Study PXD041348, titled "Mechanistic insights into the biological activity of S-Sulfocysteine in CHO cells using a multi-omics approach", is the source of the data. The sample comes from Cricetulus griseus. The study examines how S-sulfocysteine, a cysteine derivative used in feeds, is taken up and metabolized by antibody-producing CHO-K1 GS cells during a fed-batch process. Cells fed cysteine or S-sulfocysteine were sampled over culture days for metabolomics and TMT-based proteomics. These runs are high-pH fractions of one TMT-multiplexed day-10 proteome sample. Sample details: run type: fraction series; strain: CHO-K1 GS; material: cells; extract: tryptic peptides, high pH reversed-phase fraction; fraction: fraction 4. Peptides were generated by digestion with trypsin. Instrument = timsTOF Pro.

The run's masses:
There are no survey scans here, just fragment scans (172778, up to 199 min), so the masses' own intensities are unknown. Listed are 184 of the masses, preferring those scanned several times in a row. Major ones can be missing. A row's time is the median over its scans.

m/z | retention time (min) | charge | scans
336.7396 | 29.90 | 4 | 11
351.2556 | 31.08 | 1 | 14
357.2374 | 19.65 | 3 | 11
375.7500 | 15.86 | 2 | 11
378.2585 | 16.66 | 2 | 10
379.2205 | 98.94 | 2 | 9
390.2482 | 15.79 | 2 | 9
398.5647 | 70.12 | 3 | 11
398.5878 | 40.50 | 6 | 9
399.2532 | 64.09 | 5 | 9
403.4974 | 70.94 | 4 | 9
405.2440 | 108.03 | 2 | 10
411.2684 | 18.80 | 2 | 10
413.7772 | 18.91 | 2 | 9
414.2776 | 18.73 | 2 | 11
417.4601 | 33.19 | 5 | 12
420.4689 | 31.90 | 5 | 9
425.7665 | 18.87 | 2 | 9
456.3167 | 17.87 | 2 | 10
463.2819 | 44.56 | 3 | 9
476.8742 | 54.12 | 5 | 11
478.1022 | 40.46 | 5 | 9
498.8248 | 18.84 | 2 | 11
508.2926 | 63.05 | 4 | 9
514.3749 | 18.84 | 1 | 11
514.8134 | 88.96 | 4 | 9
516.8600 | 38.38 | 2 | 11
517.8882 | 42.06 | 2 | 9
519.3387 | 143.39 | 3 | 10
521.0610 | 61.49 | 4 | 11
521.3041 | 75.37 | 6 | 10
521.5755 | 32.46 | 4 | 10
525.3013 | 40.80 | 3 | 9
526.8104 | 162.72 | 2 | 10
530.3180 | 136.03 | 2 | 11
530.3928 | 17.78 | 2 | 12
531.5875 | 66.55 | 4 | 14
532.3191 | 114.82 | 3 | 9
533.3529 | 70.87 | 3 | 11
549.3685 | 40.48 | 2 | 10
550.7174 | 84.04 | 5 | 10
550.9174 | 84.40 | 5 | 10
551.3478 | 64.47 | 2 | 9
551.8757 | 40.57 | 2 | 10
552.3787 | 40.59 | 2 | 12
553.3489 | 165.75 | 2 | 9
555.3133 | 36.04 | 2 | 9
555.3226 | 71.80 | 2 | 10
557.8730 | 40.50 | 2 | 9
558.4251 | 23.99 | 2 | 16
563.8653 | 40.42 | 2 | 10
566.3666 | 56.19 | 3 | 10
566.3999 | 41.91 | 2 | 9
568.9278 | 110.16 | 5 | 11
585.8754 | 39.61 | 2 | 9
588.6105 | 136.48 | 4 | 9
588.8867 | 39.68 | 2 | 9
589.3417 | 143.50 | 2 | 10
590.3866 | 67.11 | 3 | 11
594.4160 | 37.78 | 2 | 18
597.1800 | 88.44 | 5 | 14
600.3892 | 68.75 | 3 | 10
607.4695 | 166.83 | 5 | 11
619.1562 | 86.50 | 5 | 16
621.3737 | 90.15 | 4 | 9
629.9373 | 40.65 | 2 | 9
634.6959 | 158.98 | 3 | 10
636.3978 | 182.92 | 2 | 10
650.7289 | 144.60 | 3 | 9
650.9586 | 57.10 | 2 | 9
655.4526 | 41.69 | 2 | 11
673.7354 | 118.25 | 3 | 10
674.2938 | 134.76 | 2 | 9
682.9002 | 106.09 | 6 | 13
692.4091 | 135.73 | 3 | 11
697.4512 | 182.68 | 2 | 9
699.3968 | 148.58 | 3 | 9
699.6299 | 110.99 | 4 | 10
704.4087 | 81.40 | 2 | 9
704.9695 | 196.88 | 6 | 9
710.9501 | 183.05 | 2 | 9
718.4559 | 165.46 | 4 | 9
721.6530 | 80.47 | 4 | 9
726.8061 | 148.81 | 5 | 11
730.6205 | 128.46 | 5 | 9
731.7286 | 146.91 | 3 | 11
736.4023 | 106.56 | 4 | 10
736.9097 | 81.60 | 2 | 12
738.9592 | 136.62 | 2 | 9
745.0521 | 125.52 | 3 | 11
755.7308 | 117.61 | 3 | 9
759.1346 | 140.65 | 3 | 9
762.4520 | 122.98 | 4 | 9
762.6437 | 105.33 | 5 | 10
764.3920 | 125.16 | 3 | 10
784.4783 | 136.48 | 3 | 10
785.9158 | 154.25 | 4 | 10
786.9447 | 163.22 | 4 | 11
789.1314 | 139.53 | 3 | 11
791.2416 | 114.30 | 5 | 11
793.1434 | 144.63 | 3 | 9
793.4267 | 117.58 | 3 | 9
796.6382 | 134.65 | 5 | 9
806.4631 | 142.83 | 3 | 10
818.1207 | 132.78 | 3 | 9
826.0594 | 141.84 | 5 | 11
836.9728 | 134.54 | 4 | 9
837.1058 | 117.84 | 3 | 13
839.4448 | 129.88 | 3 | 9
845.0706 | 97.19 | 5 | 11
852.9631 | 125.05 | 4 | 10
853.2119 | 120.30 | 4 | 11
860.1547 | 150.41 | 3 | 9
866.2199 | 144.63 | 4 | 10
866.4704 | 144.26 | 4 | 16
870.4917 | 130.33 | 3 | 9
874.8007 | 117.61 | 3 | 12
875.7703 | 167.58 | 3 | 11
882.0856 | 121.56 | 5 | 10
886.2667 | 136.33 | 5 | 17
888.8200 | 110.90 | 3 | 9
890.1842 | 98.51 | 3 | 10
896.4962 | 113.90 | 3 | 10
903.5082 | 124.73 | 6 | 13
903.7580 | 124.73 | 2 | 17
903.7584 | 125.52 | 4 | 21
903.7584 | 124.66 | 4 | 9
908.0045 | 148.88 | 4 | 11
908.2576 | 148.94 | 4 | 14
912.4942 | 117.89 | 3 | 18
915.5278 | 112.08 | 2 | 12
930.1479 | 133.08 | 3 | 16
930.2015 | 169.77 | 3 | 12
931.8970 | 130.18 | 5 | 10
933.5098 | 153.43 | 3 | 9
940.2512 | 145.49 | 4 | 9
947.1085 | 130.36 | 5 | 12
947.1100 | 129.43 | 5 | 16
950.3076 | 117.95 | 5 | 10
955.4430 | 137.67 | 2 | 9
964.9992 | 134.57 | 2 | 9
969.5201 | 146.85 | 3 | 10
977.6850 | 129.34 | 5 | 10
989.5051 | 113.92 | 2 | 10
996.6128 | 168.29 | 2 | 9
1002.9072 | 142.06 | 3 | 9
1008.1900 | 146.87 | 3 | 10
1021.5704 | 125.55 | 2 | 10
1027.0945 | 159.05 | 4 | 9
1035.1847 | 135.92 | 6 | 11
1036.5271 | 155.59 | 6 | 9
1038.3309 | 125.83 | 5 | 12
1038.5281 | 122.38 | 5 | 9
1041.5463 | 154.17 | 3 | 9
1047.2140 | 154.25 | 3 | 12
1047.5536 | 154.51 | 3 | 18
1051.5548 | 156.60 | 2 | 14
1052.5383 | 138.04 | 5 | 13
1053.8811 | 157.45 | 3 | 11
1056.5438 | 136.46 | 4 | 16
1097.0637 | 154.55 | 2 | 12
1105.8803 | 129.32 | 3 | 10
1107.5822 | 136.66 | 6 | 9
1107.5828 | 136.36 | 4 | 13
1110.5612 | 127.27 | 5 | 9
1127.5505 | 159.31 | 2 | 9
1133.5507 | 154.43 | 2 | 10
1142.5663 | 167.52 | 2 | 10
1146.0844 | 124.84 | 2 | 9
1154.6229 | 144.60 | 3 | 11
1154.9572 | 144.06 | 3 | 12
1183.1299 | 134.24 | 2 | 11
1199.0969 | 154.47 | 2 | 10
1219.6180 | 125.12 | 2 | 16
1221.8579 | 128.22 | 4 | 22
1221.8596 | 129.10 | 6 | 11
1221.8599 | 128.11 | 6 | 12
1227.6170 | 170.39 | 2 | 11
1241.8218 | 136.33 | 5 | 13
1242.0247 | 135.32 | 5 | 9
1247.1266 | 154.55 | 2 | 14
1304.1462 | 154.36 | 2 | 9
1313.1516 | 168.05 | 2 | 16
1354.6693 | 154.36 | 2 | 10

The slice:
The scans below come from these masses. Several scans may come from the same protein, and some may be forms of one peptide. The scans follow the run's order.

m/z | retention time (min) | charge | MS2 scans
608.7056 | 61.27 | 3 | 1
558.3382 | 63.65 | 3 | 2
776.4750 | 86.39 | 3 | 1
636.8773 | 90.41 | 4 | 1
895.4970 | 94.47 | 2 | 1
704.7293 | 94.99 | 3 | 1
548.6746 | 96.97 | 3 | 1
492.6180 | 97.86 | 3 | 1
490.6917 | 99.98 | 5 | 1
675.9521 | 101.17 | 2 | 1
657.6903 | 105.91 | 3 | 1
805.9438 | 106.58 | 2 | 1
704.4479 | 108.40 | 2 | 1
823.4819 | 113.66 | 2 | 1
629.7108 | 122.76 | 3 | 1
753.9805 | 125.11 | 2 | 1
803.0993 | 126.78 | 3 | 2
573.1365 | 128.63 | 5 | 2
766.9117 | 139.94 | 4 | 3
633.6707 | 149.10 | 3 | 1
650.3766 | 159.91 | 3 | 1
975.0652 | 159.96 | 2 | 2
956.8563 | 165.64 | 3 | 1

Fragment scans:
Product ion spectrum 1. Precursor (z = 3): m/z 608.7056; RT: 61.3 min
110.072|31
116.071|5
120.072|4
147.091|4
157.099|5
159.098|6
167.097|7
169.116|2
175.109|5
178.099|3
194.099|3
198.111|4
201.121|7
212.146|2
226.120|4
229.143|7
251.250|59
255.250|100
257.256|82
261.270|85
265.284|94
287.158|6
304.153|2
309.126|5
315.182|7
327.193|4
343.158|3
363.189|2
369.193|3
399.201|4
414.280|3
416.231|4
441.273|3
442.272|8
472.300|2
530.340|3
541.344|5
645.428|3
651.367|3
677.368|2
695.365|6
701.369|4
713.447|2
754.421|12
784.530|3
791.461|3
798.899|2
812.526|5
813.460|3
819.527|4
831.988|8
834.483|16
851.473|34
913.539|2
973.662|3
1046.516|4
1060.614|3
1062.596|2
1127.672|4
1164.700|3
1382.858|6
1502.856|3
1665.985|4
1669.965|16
Top hit: (tmtpro)-HVK(tmtpro)PPQLPSGR
Chance of being right: 55%
Protein: Epoxide hydrolase (LOC100758590, A0A8C2QP60), if the peptide is right
Annotated peaks: 416.231 y4, 754.421 y7, 851.473 y8, 1382.858 y10, 442.272 b1, 541.344 b2, 973.662 b3, 399.201 y4-NH3, 414.280 a1, 110.072 imm(H)

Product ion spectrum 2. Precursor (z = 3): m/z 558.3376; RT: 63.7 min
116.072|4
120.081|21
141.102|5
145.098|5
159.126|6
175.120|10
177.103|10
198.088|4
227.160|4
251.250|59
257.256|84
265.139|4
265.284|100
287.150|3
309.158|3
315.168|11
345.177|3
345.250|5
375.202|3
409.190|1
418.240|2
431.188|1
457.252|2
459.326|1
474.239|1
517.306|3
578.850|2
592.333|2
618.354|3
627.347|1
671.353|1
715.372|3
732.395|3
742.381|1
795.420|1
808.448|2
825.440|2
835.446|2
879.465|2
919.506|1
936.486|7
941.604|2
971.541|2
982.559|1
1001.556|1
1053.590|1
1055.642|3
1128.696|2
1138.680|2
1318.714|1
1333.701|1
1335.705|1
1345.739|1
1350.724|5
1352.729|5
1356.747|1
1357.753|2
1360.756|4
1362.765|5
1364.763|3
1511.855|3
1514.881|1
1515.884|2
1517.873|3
Top hit: (tmtpro)-K(tmtpro)GFNTVATAR
Chance of being right: 90%
Protein: Epoxide hydrolase (LOC100758590, A0A8C2QP60)
Annotated peaks: 175.120 y1, 418.240 y4, 517.306 y5, 618.354 y6, 732.395 y7, 879.465 y8, 936.486 y9, 941.604 b3, 1055.642 b4, 578.850 b5++, 715.372 y7-NH3, 1138.680 b5-H2O, 120.081 imm(F)

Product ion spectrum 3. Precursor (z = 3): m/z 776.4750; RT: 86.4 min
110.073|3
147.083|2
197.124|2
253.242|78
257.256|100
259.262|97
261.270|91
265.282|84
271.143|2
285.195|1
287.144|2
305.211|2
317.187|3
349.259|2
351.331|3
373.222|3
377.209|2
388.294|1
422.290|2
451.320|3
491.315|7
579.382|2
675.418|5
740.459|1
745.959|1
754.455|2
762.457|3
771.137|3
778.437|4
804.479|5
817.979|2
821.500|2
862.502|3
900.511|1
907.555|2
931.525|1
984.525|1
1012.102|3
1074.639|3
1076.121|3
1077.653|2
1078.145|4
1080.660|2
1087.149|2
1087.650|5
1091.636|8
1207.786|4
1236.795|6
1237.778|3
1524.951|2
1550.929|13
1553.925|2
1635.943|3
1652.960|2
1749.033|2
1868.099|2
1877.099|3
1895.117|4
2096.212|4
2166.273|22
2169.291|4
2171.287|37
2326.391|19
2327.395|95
Top hit: (tmtpro)-SVIAEK(tmtpro)PSSQLQK(tmtpro)
Chance of being right: 90%
Protein: Endonuclease/exonuclease/phosphatase family domain-containing protein 1 (Eepd1, G3HTJ3)
Annotated peaks: 451.320 y1, 579.382 y2, 907.555 y5, 1091.636 y7, 1652.960 y9, 862.502 y10++, 491.315 b2, 804.479 b5, 1236.795 b6, 754.455 b9++, 1635.943 b10, 1749.033 b11, 1877.099 b12, 817.979 y9-H2O++

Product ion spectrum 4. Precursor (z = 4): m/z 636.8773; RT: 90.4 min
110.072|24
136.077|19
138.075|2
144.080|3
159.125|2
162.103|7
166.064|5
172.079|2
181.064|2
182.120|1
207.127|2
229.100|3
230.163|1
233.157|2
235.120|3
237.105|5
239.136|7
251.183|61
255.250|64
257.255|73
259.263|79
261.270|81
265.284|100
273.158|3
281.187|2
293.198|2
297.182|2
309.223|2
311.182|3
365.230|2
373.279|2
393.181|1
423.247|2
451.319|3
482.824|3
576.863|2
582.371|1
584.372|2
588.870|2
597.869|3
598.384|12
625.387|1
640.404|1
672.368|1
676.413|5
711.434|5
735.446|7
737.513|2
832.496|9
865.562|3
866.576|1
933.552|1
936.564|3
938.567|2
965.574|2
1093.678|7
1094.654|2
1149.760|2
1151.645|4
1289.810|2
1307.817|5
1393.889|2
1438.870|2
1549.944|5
Top hit: (tmtpro)-K(tmtpro)QVETLNQYPHFK(tmtpro)
Chance of being right: 99%
Protein: Epoxide hydrolase (LOC100758590, A0A8C2QP60)
Annotated peaks: 451.319 y1, 598.384 y2, 735.446 y3, 832.496 y4, 737.513 b1, 865.562 b2, 482.824 b3++, 1093.678 b4, 597.869 b5++, 1307.817 b6, 711.434 b7++, 588.870 b5-H2O++, 1289.810 b6-H2O, 110.072 imm(H), 136.077 imm(Y)

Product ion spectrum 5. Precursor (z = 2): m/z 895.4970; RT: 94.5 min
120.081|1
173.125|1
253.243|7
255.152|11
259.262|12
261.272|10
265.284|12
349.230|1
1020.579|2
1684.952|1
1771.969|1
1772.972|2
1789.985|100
Top hit: (tmtpro)-GAAQAGFLPGSTGVPR
Chance of being right: 60%
Protein: Exocyst complex component 8 (Exoc8, A0A9J7FLH5), if the peptide is right
Annotated peaks: 1020.579 b8, 1789.985 prec, 120.081 imm(F)

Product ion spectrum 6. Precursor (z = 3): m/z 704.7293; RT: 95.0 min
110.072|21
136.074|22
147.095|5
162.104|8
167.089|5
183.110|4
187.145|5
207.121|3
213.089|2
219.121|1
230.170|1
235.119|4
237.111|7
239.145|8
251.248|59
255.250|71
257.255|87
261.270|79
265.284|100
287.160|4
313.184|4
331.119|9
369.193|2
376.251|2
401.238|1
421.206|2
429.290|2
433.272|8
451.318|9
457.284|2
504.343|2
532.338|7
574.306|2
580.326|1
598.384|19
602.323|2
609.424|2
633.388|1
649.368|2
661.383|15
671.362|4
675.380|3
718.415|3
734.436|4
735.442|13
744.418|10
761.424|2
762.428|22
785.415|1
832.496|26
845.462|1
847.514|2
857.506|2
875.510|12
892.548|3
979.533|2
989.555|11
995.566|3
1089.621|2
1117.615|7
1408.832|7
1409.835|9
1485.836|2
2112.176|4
Against scan 4, the neutral mass is about 432.31 Da lighter. Shared peaks include scan 4's y1, y2, y3 and y4. Shifted by that mass: scan 4's b6 to 875.510 (b5 here).
Top hit: (tmtpro)-QVETLNQYPHFK(tmtpro)
Chance of being right: 99%
Protein: Epoxide hydrolase (LOC100758590, A0A8C2QP60)
Annotated peaks: 451.318 y1, 598.384 y2, 735.442 y3, 832.496 y4, 995.566 y5, 433.272 b1, 532.338 b2, 661.383 b3, 762.428 b4, 875.510 b5, 989.555 b6, 1117.615 b7, 718.415 y3-NH3, 744.418 b4-H2O, 857.506 b5-H2O, 504.343 a2, 633.388 a3, 734.436 a4, 847.514 a5, 1089.621 a7, 2112.176 prec, 110.072 imm(H), 136.074 imm(Y)

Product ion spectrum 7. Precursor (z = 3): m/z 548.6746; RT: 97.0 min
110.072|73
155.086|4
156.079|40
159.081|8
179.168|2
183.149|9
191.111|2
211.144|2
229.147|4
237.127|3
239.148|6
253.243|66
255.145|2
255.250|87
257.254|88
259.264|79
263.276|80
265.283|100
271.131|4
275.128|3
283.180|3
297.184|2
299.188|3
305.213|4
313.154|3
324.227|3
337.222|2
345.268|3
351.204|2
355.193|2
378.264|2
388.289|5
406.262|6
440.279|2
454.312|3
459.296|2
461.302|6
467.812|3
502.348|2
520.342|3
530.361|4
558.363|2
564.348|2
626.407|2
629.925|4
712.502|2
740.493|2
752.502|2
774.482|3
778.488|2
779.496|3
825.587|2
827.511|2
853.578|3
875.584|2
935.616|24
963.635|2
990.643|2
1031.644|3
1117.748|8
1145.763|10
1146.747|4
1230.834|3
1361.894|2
Top hit: (tmtpro)-TPK(tmtpro)PLLMVH
Chance of being right: 75%
Protein: Epoxide hydrolase (LOC100758590, A0A8C2QP60), if the peptide is right
Annotated peaks: 156.079 y1, 255.145 y2, 406.262 b1, 935.616 b3, 1145.763 b5, 629.925 b6++, 378.264 a1, 110.072 imm(H), 305.213 cleaved tag

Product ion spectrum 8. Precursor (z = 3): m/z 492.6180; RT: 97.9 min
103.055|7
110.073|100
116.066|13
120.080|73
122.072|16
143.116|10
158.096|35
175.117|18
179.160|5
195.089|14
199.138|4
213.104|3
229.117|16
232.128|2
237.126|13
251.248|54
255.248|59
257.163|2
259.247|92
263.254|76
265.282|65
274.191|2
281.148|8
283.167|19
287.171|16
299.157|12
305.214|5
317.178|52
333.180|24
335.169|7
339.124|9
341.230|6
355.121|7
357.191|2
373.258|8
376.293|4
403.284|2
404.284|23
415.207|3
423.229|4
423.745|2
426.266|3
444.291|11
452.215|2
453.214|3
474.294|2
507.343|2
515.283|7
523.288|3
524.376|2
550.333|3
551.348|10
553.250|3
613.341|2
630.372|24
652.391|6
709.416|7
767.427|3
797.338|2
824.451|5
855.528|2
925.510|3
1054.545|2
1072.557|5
Top hit: (tmtpro)-VFTGHWAVVR
Chance of being right: 99%
Protein: Endonuclease/exonuclease/phosphatase family domain-containing protein 1 (Eepd1, G3HTJ3)
Annotated peaks: 175.117 y1, 274.191 y2, 373.258 y3, 444.291 y4, 630.372 y5, 767.427 y6, 824.451 y7, 925.510 y8, 1072.557 y9, 404.284 b1, 551.348 b2, 652.391 b3, 709.416 b4, 423.745 b5++, 257.163 y2-NH3, 613.341 y5-NH3, 1054.545 y9-H2O, 376.293 a1, 357.191 internal-WAV, 110.073 imm(H), 120.080 imm(F), 305.214 cleaved tag

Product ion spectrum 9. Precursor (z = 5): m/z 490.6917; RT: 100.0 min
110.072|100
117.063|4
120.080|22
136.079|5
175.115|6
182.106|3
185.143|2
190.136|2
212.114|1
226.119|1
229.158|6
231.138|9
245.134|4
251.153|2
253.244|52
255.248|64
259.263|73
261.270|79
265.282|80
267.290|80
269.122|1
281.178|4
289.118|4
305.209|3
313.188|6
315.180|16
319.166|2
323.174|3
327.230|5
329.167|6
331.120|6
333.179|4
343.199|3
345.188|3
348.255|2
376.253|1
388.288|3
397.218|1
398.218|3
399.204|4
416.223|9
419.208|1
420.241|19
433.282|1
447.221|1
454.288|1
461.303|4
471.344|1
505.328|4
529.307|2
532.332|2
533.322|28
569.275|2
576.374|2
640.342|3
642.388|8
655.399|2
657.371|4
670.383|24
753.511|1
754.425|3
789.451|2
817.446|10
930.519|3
Top hit: (tmtpro)-DIHFIHVK(tmtpro)PPQLPSGR
Chance of being right: 99%
Protein: Epoxide hydrolase (LOC100758590, A0A8C2QP60)
Annotated peaks: 416.223 y4, 529.307 y5, 657.371 y6, 754.425 y7, 642.388 y9++, 420.241 b1, 533.322 b2, 670.383 b3, 817.446 b4, 930.519 b5, 398.218 y4-H2O, 399.204 y4-NH3, 640.342 y6-NH3, 505.328 a2, 789.451 a4, 110.072 imm(H), 120.080 imm(F)

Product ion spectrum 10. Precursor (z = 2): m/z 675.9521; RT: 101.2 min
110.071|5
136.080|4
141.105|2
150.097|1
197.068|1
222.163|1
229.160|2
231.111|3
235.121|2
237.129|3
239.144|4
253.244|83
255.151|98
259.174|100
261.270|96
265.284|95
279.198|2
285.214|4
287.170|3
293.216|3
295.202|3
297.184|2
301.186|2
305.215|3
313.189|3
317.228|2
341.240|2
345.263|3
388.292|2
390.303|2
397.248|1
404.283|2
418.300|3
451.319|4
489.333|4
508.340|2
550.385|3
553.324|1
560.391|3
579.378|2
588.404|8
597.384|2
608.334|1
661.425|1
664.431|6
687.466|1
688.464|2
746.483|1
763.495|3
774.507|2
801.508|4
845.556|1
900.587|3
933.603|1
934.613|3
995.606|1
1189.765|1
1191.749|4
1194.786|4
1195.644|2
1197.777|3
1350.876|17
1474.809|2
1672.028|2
Top hit: (tmtpro)-LAVVNVK(tmtpro)
Chance of being right: 90%
Protein: Exocyst complex component 8 (Exoc8, A0A9J7FLH5)
Annotated peaks: 451.319 y1, 550.385 y2, 664.431 y3, 763.495 y4, 933.603 y6, 418.300 b1, 489.333 b2, 588.404 b3, 687.466 b4, 801.508 b5, 900.587 b6, 746.483 y4-NH3, 845.556 y5-NH3, 390.303 a1, 305.215 cleaved tag

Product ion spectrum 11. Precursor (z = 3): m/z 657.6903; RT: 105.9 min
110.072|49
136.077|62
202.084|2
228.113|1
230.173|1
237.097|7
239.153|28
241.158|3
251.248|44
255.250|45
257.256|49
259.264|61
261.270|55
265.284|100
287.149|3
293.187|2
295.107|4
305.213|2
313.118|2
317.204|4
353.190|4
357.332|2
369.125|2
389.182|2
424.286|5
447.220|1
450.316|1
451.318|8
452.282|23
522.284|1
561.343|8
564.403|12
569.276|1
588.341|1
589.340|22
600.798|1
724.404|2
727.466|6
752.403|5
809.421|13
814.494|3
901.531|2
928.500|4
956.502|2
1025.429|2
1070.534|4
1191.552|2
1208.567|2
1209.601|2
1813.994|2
Top hit: (tmtpro)-FHYGFNSSYLK(tmtpro)
Chance of being right: 99%
Protein: Epoxide hydrolase (LOC100758590, A0A8C2QP60)
Annotated peaks: 451.318 y1, 564.403 y2, 727.466 y3, 814.494 y4, 901.531 y5, 452.282 b1, 589.340 b2, 752.403 b3, 809.421 b4, 1070.534 b6, 424.286 a1, 561.343 a2, 724.404 a3, 110.072 imm(H), 136.077 imm(Y), 305.213 cleaved tag

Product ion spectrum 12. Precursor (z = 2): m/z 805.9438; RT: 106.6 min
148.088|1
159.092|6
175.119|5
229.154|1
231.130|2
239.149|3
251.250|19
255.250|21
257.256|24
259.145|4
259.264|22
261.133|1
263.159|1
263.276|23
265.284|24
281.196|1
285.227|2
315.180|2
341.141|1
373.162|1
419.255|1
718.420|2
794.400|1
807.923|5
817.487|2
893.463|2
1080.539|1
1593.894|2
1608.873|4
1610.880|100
Top hit: (tmtpro)-NLWVSGLSSSTR
Chance of being right: 90%
Protein: Scaffold attachment factor B2 (I79_008199, G3HCI7)
Annotated peaks: 175.119 y1, 794.400 y8, 893.463 y9, 419.255 b1, 718.420 b3, 817.487 b4, 1610.880 prec, 159.092 imm(W)

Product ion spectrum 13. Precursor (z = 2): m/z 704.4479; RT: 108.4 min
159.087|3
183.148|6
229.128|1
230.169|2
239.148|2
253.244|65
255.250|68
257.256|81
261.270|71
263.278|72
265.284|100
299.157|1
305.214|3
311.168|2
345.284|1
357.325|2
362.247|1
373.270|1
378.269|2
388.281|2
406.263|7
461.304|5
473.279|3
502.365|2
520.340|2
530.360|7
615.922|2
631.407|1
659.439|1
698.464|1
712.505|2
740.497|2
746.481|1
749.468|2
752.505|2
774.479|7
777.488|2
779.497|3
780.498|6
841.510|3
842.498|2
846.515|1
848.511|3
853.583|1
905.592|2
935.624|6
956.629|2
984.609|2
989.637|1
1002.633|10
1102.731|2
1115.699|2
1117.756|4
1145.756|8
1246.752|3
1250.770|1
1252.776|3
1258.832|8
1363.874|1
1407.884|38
Top hit: (tmtpro)-TPK(tmtpro)PLLM
Chance of being right: 70%
Protein: Epoxide hydrolase (LOC100758590, A0A8C2QP60), if the peptide is right
Annotated peaks: 473.279 y4, 905.592 y5, 1002.633 y6, 406.263 b1, 935.624 b3, 1145.756 b5, 1258.832 b6, 378.269 a1, 1117.756 a5, 1407.884 prec, 305.214 cleaved tag

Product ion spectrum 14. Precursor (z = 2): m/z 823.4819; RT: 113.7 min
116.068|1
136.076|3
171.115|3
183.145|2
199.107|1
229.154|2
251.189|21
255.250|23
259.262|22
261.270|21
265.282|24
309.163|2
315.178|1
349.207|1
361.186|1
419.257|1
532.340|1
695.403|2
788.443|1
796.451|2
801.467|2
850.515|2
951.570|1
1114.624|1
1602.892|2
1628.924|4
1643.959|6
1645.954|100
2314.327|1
Top hit: (tmtpro)-NIYTPTPLLGPR
Chance of being right: 90%
Protein: a variant or close relative of Epoxide hydrolase (LOC100758590, A0A8C2QP60)
Annotated peaks: 850.515 y8, 951.570 y9, 1114.624 y10, 419.257 b1, 532.340 b2, 695.403 b3, 796.451 b4, 1645.954 prec, 136.076 imm(Y)

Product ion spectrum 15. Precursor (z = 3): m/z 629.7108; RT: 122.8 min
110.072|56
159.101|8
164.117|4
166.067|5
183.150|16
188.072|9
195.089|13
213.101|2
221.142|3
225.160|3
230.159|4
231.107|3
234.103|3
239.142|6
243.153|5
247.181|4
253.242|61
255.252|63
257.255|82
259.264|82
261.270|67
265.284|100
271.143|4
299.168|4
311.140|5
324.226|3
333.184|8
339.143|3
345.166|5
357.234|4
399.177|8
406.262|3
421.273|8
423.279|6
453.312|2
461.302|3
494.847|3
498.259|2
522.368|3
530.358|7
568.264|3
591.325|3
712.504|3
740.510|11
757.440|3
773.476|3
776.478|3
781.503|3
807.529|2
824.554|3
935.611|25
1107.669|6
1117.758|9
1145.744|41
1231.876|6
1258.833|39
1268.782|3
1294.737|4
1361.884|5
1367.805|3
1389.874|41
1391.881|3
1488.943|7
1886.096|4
Top hit: (tmtpro)-TPK(tmtpro)PLLMVHGW
Chance of being right: 95%
Protein: Epoxide hydrolase (LOC100758590, A0A8C2QP60)
Annotated peaks: 399.177 y3, 406.262 b1, 935.611 b3, 1145.744 b5, 1258.833 b6, 1389.874 b7, 1488.943 b8, 1117.758 a5, 1361.884 a7, 324.226 internal-PLL, 110.072 imm(H)

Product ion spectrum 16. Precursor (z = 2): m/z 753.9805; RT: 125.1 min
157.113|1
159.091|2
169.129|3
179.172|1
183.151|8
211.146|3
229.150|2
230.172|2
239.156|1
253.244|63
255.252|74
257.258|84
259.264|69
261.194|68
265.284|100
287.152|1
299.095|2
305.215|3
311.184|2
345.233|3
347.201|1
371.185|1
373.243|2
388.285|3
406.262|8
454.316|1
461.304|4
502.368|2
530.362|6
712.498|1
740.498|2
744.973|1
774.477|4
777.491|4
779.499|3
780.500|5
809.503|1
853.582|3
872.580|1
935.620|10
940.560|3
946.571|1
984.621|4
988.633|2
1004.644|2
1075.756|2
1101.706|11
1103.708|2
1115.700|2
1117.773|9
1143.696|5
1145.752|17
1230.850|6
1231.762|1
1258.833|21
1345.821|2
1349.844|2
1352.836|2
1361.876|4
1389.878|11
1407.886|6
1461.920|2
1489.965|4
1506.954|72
Relative to scan 15, this peptide measures about 380.16 Da lighter. The peaks in common include that scan's b1, b3, b5, b6 and b7.
Top hit: (tmtpro)-TPK(tmtpro)PLLMV
Chance of being right: 85%
Protein: Epoxide hydrolase (LOC100758590, A0A8C2QP60)
Annotated peaks: 1004.644 y6, 1101.706 y7, 406.262 b1, 935.620 b3, 1145.752 b5, 1258.833 b6, 1389.878 b7, 1230.850 a6, 1361.876 a7, 744.973 prec-H2O++, 1506.954 prec, 305.215 cleaved tag

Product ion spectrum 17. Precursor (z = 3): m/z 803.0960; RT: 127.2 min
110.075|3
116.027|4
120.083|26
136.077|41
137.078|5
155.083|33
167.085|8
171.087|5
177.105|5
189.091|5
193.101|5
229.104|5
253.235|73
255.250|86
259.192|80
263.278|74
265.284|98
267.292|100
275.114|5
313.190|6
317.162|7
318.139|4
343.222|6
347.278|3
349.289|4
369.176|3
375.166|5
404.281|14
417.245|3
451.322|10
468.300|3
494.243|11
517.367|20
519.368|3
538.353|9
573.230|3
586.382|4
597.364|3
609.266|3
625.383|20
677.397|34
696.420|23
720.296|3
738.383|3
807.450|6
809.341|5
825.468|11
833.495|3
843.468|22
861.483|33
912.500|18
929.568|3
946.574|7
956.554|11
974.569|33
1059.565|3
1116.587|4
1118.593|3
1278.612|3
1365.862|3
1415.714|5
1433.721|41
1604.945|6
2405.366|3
Top hit: (tmtpro)-VIC(cam)PSIPGYGFSEASSK(tmtpro)
Chance of being right: 99%
Protein: Epoxide hydrolase (LOC100758590, A0A8C2QP60)
Annotated peaks: 451.322 y1, 538.353 y2, 625.383 y3, 696.420 y4, 825.468 y5, 912.500 y6, 1059.565 y7, 1116.587 y8, 1433.721 y11, 404.281 b1, 517.367 b2, 677.397 b3, 861.483 b5, 974.569 b6, 807.450 y5-H2O, 1415.714 y11-H2O, 843.468 b5-H2O, 956.554 b6-H2O, 946.574 a6, 375.166 internal-PGYG, 609.266 internal-PGYGFS, 120.083 imm(F), 136.077 imm(Y)

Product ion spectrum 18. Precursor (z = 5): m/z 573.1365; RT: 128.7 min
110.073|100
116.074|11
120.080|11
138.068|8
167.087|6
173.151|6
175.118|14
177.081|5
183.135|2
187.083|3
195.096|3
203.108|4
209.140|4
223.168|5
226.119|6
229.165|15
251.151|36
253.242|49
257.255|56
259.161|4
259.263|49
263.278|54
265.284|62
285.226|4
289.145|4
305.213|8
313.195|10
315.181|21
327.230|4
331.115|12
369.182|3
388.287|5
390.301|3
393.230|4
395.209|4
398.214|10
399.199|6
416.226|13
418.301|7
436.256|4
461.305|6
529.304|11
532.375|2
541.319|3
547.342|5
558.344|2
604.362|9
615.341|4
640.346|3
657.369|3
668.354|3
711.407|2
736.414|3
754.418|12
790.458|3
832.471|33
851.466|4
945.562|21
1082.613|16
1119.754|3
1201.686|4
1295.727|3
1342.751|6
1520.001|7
Compared with scan 9, the neutral mass is about 412.22 Da heavier. Recurring here: that scan's y4, y5, y6 and y7. Moved by the same mass: that scan's b1 to 832.471 (b5 here), b2 to 945.562 (b6 here), b3 to 1082.613 (b7 here), b5 to 1342.751 (b9 here).
Top hit: (tmtpro)-IEGLDIHFIHVK(tmtpro)PPQLPSGR
Chance of being right: 99%
Protein: Epoxide hydrolase (LOC100758590, A0A8C2QP60)
Annotated peaks: 175.118 y1, 416.226 y4, 529.304 y5, 657.369 y6, 754.418 y7, 851.466 y8, 418.301 b1, 547.342 b2, 604.362 b3, 832.471 b5, 945.562 b6, 1082.613 b7, 615.341 b8++, 1342.751 b9, 398.214 y4-H2O, 399.199 y4-NH3, 640.346 y6-NH3, 736.414 y7-H2O, 390.301 a1, 436.256 internal-PPQL, 110.073 imm(H), 120.080 imm(F), 305.213 cleaved tag

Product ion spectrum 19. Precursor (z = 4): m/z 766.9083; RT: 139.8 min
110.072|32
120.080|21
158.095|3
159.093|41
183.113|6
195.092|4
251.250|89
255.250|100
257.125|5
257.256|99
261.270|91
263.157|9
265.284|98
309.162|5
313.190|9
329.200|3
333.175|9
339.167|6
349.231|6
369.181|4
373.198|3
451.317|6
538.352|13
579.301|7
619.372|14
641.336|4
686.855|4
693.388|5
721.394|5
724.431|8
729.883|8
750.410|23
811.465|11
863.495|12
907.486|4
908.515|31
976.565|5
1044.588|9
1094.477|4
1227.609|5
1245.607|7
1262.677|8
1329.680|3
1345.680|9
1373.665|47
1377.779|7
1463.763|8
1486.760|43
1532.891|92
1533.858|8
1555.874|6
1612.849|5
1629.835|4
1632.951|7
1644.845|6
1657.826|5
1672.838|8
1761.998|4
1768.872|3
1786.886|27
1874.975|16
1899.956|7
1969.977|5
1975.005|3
Top hit: (tmtpro)-TGPFAEHSNQLWNISAVPSWSK(tmtpro)
Chance of being right: 99%
Protein: Serine/threonine-protein phosphatase 2A activator (Ptpa, A0A8C2MZ54)
Annotated peaks: 451.317 y1, 538.352 y2, 724.431 y3, 811.465 y4, 908.515 y5, 907.486 b6, 1245.607 b9, 1373.665 b10, 1486.760 b11, 1672.838 b12, 1786.886 b13, 1899.956 b14, 1227.609 b9-H2O, 1768.872 b13-H2O, 1969.977 b15-NH3, 1345.680 a10, 1644.845 a12, 110.072 imm(H), 120.080 imm(F), 159.093 imm(W)

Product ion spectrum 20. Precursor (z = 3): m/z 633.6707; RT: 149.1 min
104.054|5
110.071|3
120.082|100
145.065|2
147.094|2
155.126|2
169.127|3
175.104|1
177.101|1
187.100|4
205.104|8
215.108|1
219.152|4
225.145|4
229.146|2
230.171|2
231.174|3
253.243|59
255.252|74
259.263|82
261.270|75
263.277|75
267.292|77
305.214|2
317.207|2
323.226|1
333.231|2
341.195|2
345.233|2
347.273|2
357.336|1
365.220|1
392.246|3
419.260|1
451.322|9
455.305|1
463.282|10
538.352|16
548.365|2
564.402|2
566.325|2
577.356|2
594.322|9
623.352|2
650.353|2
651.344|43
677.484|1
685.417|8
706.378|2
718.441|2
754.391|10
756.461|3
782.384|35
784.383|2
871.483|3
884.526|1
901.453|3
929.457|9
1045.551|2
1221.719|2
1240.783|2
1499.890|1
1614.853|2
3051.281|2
Top hit: (tmtpro)-SAMGMFVDAFSK(tmtpro)
Chance of being right: 99%
Protein: Exocyst complex component 8 (Exoc8, A0A9J7FLH5)
Annotated peaks: 451.322 y1, 538.352 y2, 685.417 y3, 756.461 y4, 871.483 y5, 754.391 y11++, 392.246 b1, 463.282 b2, 594.322 b3, 651.344 b4, 782.384 b5, 929.457 b6, 566.325 a3, 623.352 a4, 901.453 a6, 104.054 imm(M), 120.082 imm(F), 305.214 cleaved tag

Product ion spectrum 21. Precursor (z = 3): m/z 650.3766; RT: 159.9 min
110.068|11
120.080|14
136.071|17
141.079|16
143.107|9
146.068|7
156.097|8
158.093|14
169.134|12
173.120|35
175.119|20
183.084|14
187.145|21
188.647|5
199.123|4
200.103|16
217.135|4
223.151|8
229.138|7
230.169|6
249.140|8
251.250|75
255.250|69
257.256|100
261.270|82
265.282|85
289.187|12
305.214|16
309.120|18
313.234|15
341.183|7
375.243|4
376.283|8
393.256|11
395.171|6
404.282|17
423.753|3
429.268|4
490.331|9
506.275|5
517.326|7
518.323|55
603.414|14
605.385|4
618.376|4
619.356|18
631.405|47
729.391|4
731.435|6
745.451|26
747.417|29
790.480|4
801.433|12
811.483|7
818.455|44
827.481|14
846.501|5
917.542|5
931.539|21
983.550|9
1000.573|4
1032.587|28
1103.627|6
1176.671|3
Top hit: (tmtpro)-VNINTATLAQLMSIR
Chance of being right: 99%
Protein: Endonuclease/exonuclease/phosphatase family domain-containing protein 1 (Eepd1, G3HTJ3)
Annotated peaks: 175.119 y1, 506.275 y4, 619.356 y5, 747.417 y6, 818.455 y7, 931.539 y8, 1032.587 y9, 1103.627 y10, 404.282 b1, 518.323 b2, 631.405 b3, 745.451 b4, 846.501 b5, 917.542 b6, 158.093 y1-NH3, 801.433 y7-NH3, 1000.573 b7-H2O, 490.331 a2, 603.414 a3, 305.214 cleaved tag

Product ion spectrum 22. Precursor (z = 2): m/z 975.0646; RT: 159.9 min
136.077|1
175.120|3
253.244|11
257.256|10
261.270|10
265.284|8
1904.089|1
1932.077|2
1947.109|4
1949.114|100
Top hit: (tmtpro)-VNINTATLAQLMSIR
Chance of being right: 60%
Protein: Endonuclease/exonuclease/phosphatase family domain-containing protein 1 (Eepd1, G3HTJ3), if the peptide is right
Annotated peaks: 175.120 y1, 1949.114 prec

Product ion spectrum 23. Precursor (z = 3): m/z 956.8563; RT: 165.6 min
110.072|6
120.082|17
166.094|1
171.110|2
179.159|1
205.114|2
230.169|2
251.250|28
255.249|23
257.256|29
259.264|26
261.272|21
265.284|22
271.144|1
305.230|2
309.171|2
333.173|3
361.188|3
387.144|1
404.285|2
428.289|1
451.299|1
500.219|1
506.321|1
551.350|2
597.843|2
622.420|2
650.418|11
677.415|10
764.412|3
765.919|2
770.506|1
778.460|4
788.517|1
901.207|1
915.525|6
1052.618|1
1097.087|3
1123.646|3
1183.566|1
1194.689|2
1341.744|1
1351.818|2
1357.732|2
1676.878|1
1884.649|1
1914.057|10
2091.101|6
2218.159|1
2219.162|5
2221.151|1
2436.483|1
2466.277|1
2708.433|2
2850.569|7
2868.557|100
Top hit: (tmtpro)-VFVPTGFAAFPC(cam)ELLHTPEK(tmtpro)
Chance of being right: 99%
Protein: a variant or close relative of Epoxide hydrolase (LOC100758590, A0A8C2QP60)
Annotated peaks: 677.415 y3, 778.460 y4, 915.525 y5, 764.412 y10++, 2219.162 y17, 404.285 b1, 551.350 b2, 650.418 b3, 1052.618 b7, 1123.646 b8, 1194.689 b9, 1341.744 b10, 2091.101 b16, 622.420 a3, 2868.557 prec, 500.219 internal-PC(cam)EL, 110.072 imm(H), 120.082 imm(F)

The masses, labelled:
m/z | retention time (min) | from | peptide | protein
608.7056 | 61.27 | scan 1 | (tmtpro)-HVK(tmtpro)PPQLPSGR (uncertain) | Epoxide hydrolase (A0A8C2QP60), if the peptide is right
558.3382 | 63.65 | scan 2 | (tmtpro)-K(tmtpro)GFNTVATAR | Epoxide hydrolase (A0A8C2QP60)
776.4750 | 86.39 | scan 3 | (tmtpro)-SVIAEK(tmtpro)PSSQLQK(tmtpro) | Eepd1
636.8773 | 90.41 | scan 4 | (tmtpro)-K(tmtpro)QVETLNQYPHFK(tmtpro) | Epoxide hydrolase (A0A8C2QP60)
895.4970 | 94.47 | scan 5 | (tmtpro)-GAAQAGFLPGSTGVPR (uncertain) | Exoc8, if the peptide is right
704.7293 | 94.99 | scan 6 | (tmtpro)-QVETLNQYPHFK(tmtpro) | Epoxide hydrolase (A0A8C2QP60)
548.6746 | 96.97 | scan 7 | (tmtpro)-TPK(tmtpro)PLLMVH (uncertain) | Epoxide hydrolase (A0A8C2QP60), if the peptide is right
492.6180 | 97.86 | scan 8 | (tmtpro)-VFTGHWAVVR | Eepd1
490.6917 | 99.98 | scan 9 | (tmtpro)-DIHFIHVK(tmtpro)PPQLPSGR | Epoxide hydrolase (A0A8C2QP60)
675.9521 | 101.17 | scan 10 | (tmtpro)-LAVVNVK(tmtpro) | Exoc8
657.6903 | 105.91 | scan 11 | (tmtpro)-FHYGFNSSYLK(tmtpro) | Epoxide hydrolase (A0A8C2QP60)
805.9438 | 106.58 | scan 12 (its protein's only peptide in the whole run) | (tmtpro)-NLWVSGLSSSTR | Scaffold attachment factor B2 (G3HCI7) (rests on one peptide)
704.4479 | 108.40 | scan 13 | (tmtpro)-TPK(tmtpro)PLLM (uncertain) | Epoxide hydrolase (A0A8C2QP60), if the peptide is right
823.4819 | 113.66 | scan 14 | (tmtpro)-NIYTPTPLLGPR | a variant or close relative of Epoxide hydrolase (A0A8C2QP60)
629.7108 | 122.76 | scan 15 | (tmtpro)-TPK(tmtpro)PLLMVHGW | Epoxide hydrolase (A0A8C2QP60)
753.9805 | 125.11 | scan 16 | (tmtpro)-TPK(tmtpro)PLLMV | Epoxide hydrolase (A0A8C2QP60)
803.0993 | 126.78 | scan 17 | (tmtpro)-VIC(cam)PSIPGYGFSEASSK(tmtpro) | Epoxide hydrolase (A0A8C2QP60)
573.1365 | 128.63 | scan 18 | (tmtpro)-IEGLDIHFIHVK(tmtpro)PPQLPSGR | Epoxide hydrolase (A0A8C2QP60)
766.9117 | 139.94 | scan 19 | (tmtpro)-TGPFAEHSNQLWNISAVPSWSK(tmtpro) | Ptpa
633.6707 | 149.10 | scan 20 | (tmtpro)-SAMGMFVDAFSK(tmtpro) | Exoc8
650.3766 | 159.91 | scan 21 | (tmtpro)-VNINTATLAQLMSIR | Eepd1
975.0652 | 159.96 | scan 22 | (tmtpro)-VNINTATLAQLMSIR (uncertain) | Eepd1, if the peptide is right
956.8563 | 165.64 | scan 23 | (tmtpro)-VFVPTGFAAFPC(cam)ELLHTPEK(tmtpro) | a variant or close relative of Epoxide hydrolase (A0A8C2QP60)

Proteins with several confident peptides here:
- Scans 2, 4, 6, 9, 11, 14, 15, 16, 17, 18 and 23: 11 peptides of Epoxide hydrolase (LOC100758590, A0A8C2QP60) or of its close relatives. Scans 1, 7 and 13 may belong here too.
- Scans 3, 8 and 21: 3 peptides of Endonuclease/exonuclease/phosphatase family domain-containing protein 1 (Eepd1, G3HTJ3). These scans cover residues 137-151, 335-347 and 501-510 of its 569 residues. Scan 22 may belong here too.
- Scans 10 and 20: 2 peptides of Exocyst complex component 8 (Exoc8, A0A9J7FLH5). These scans cover residues 230-236 and 489-500 of its 719 residues. Scan 5 may belong here too.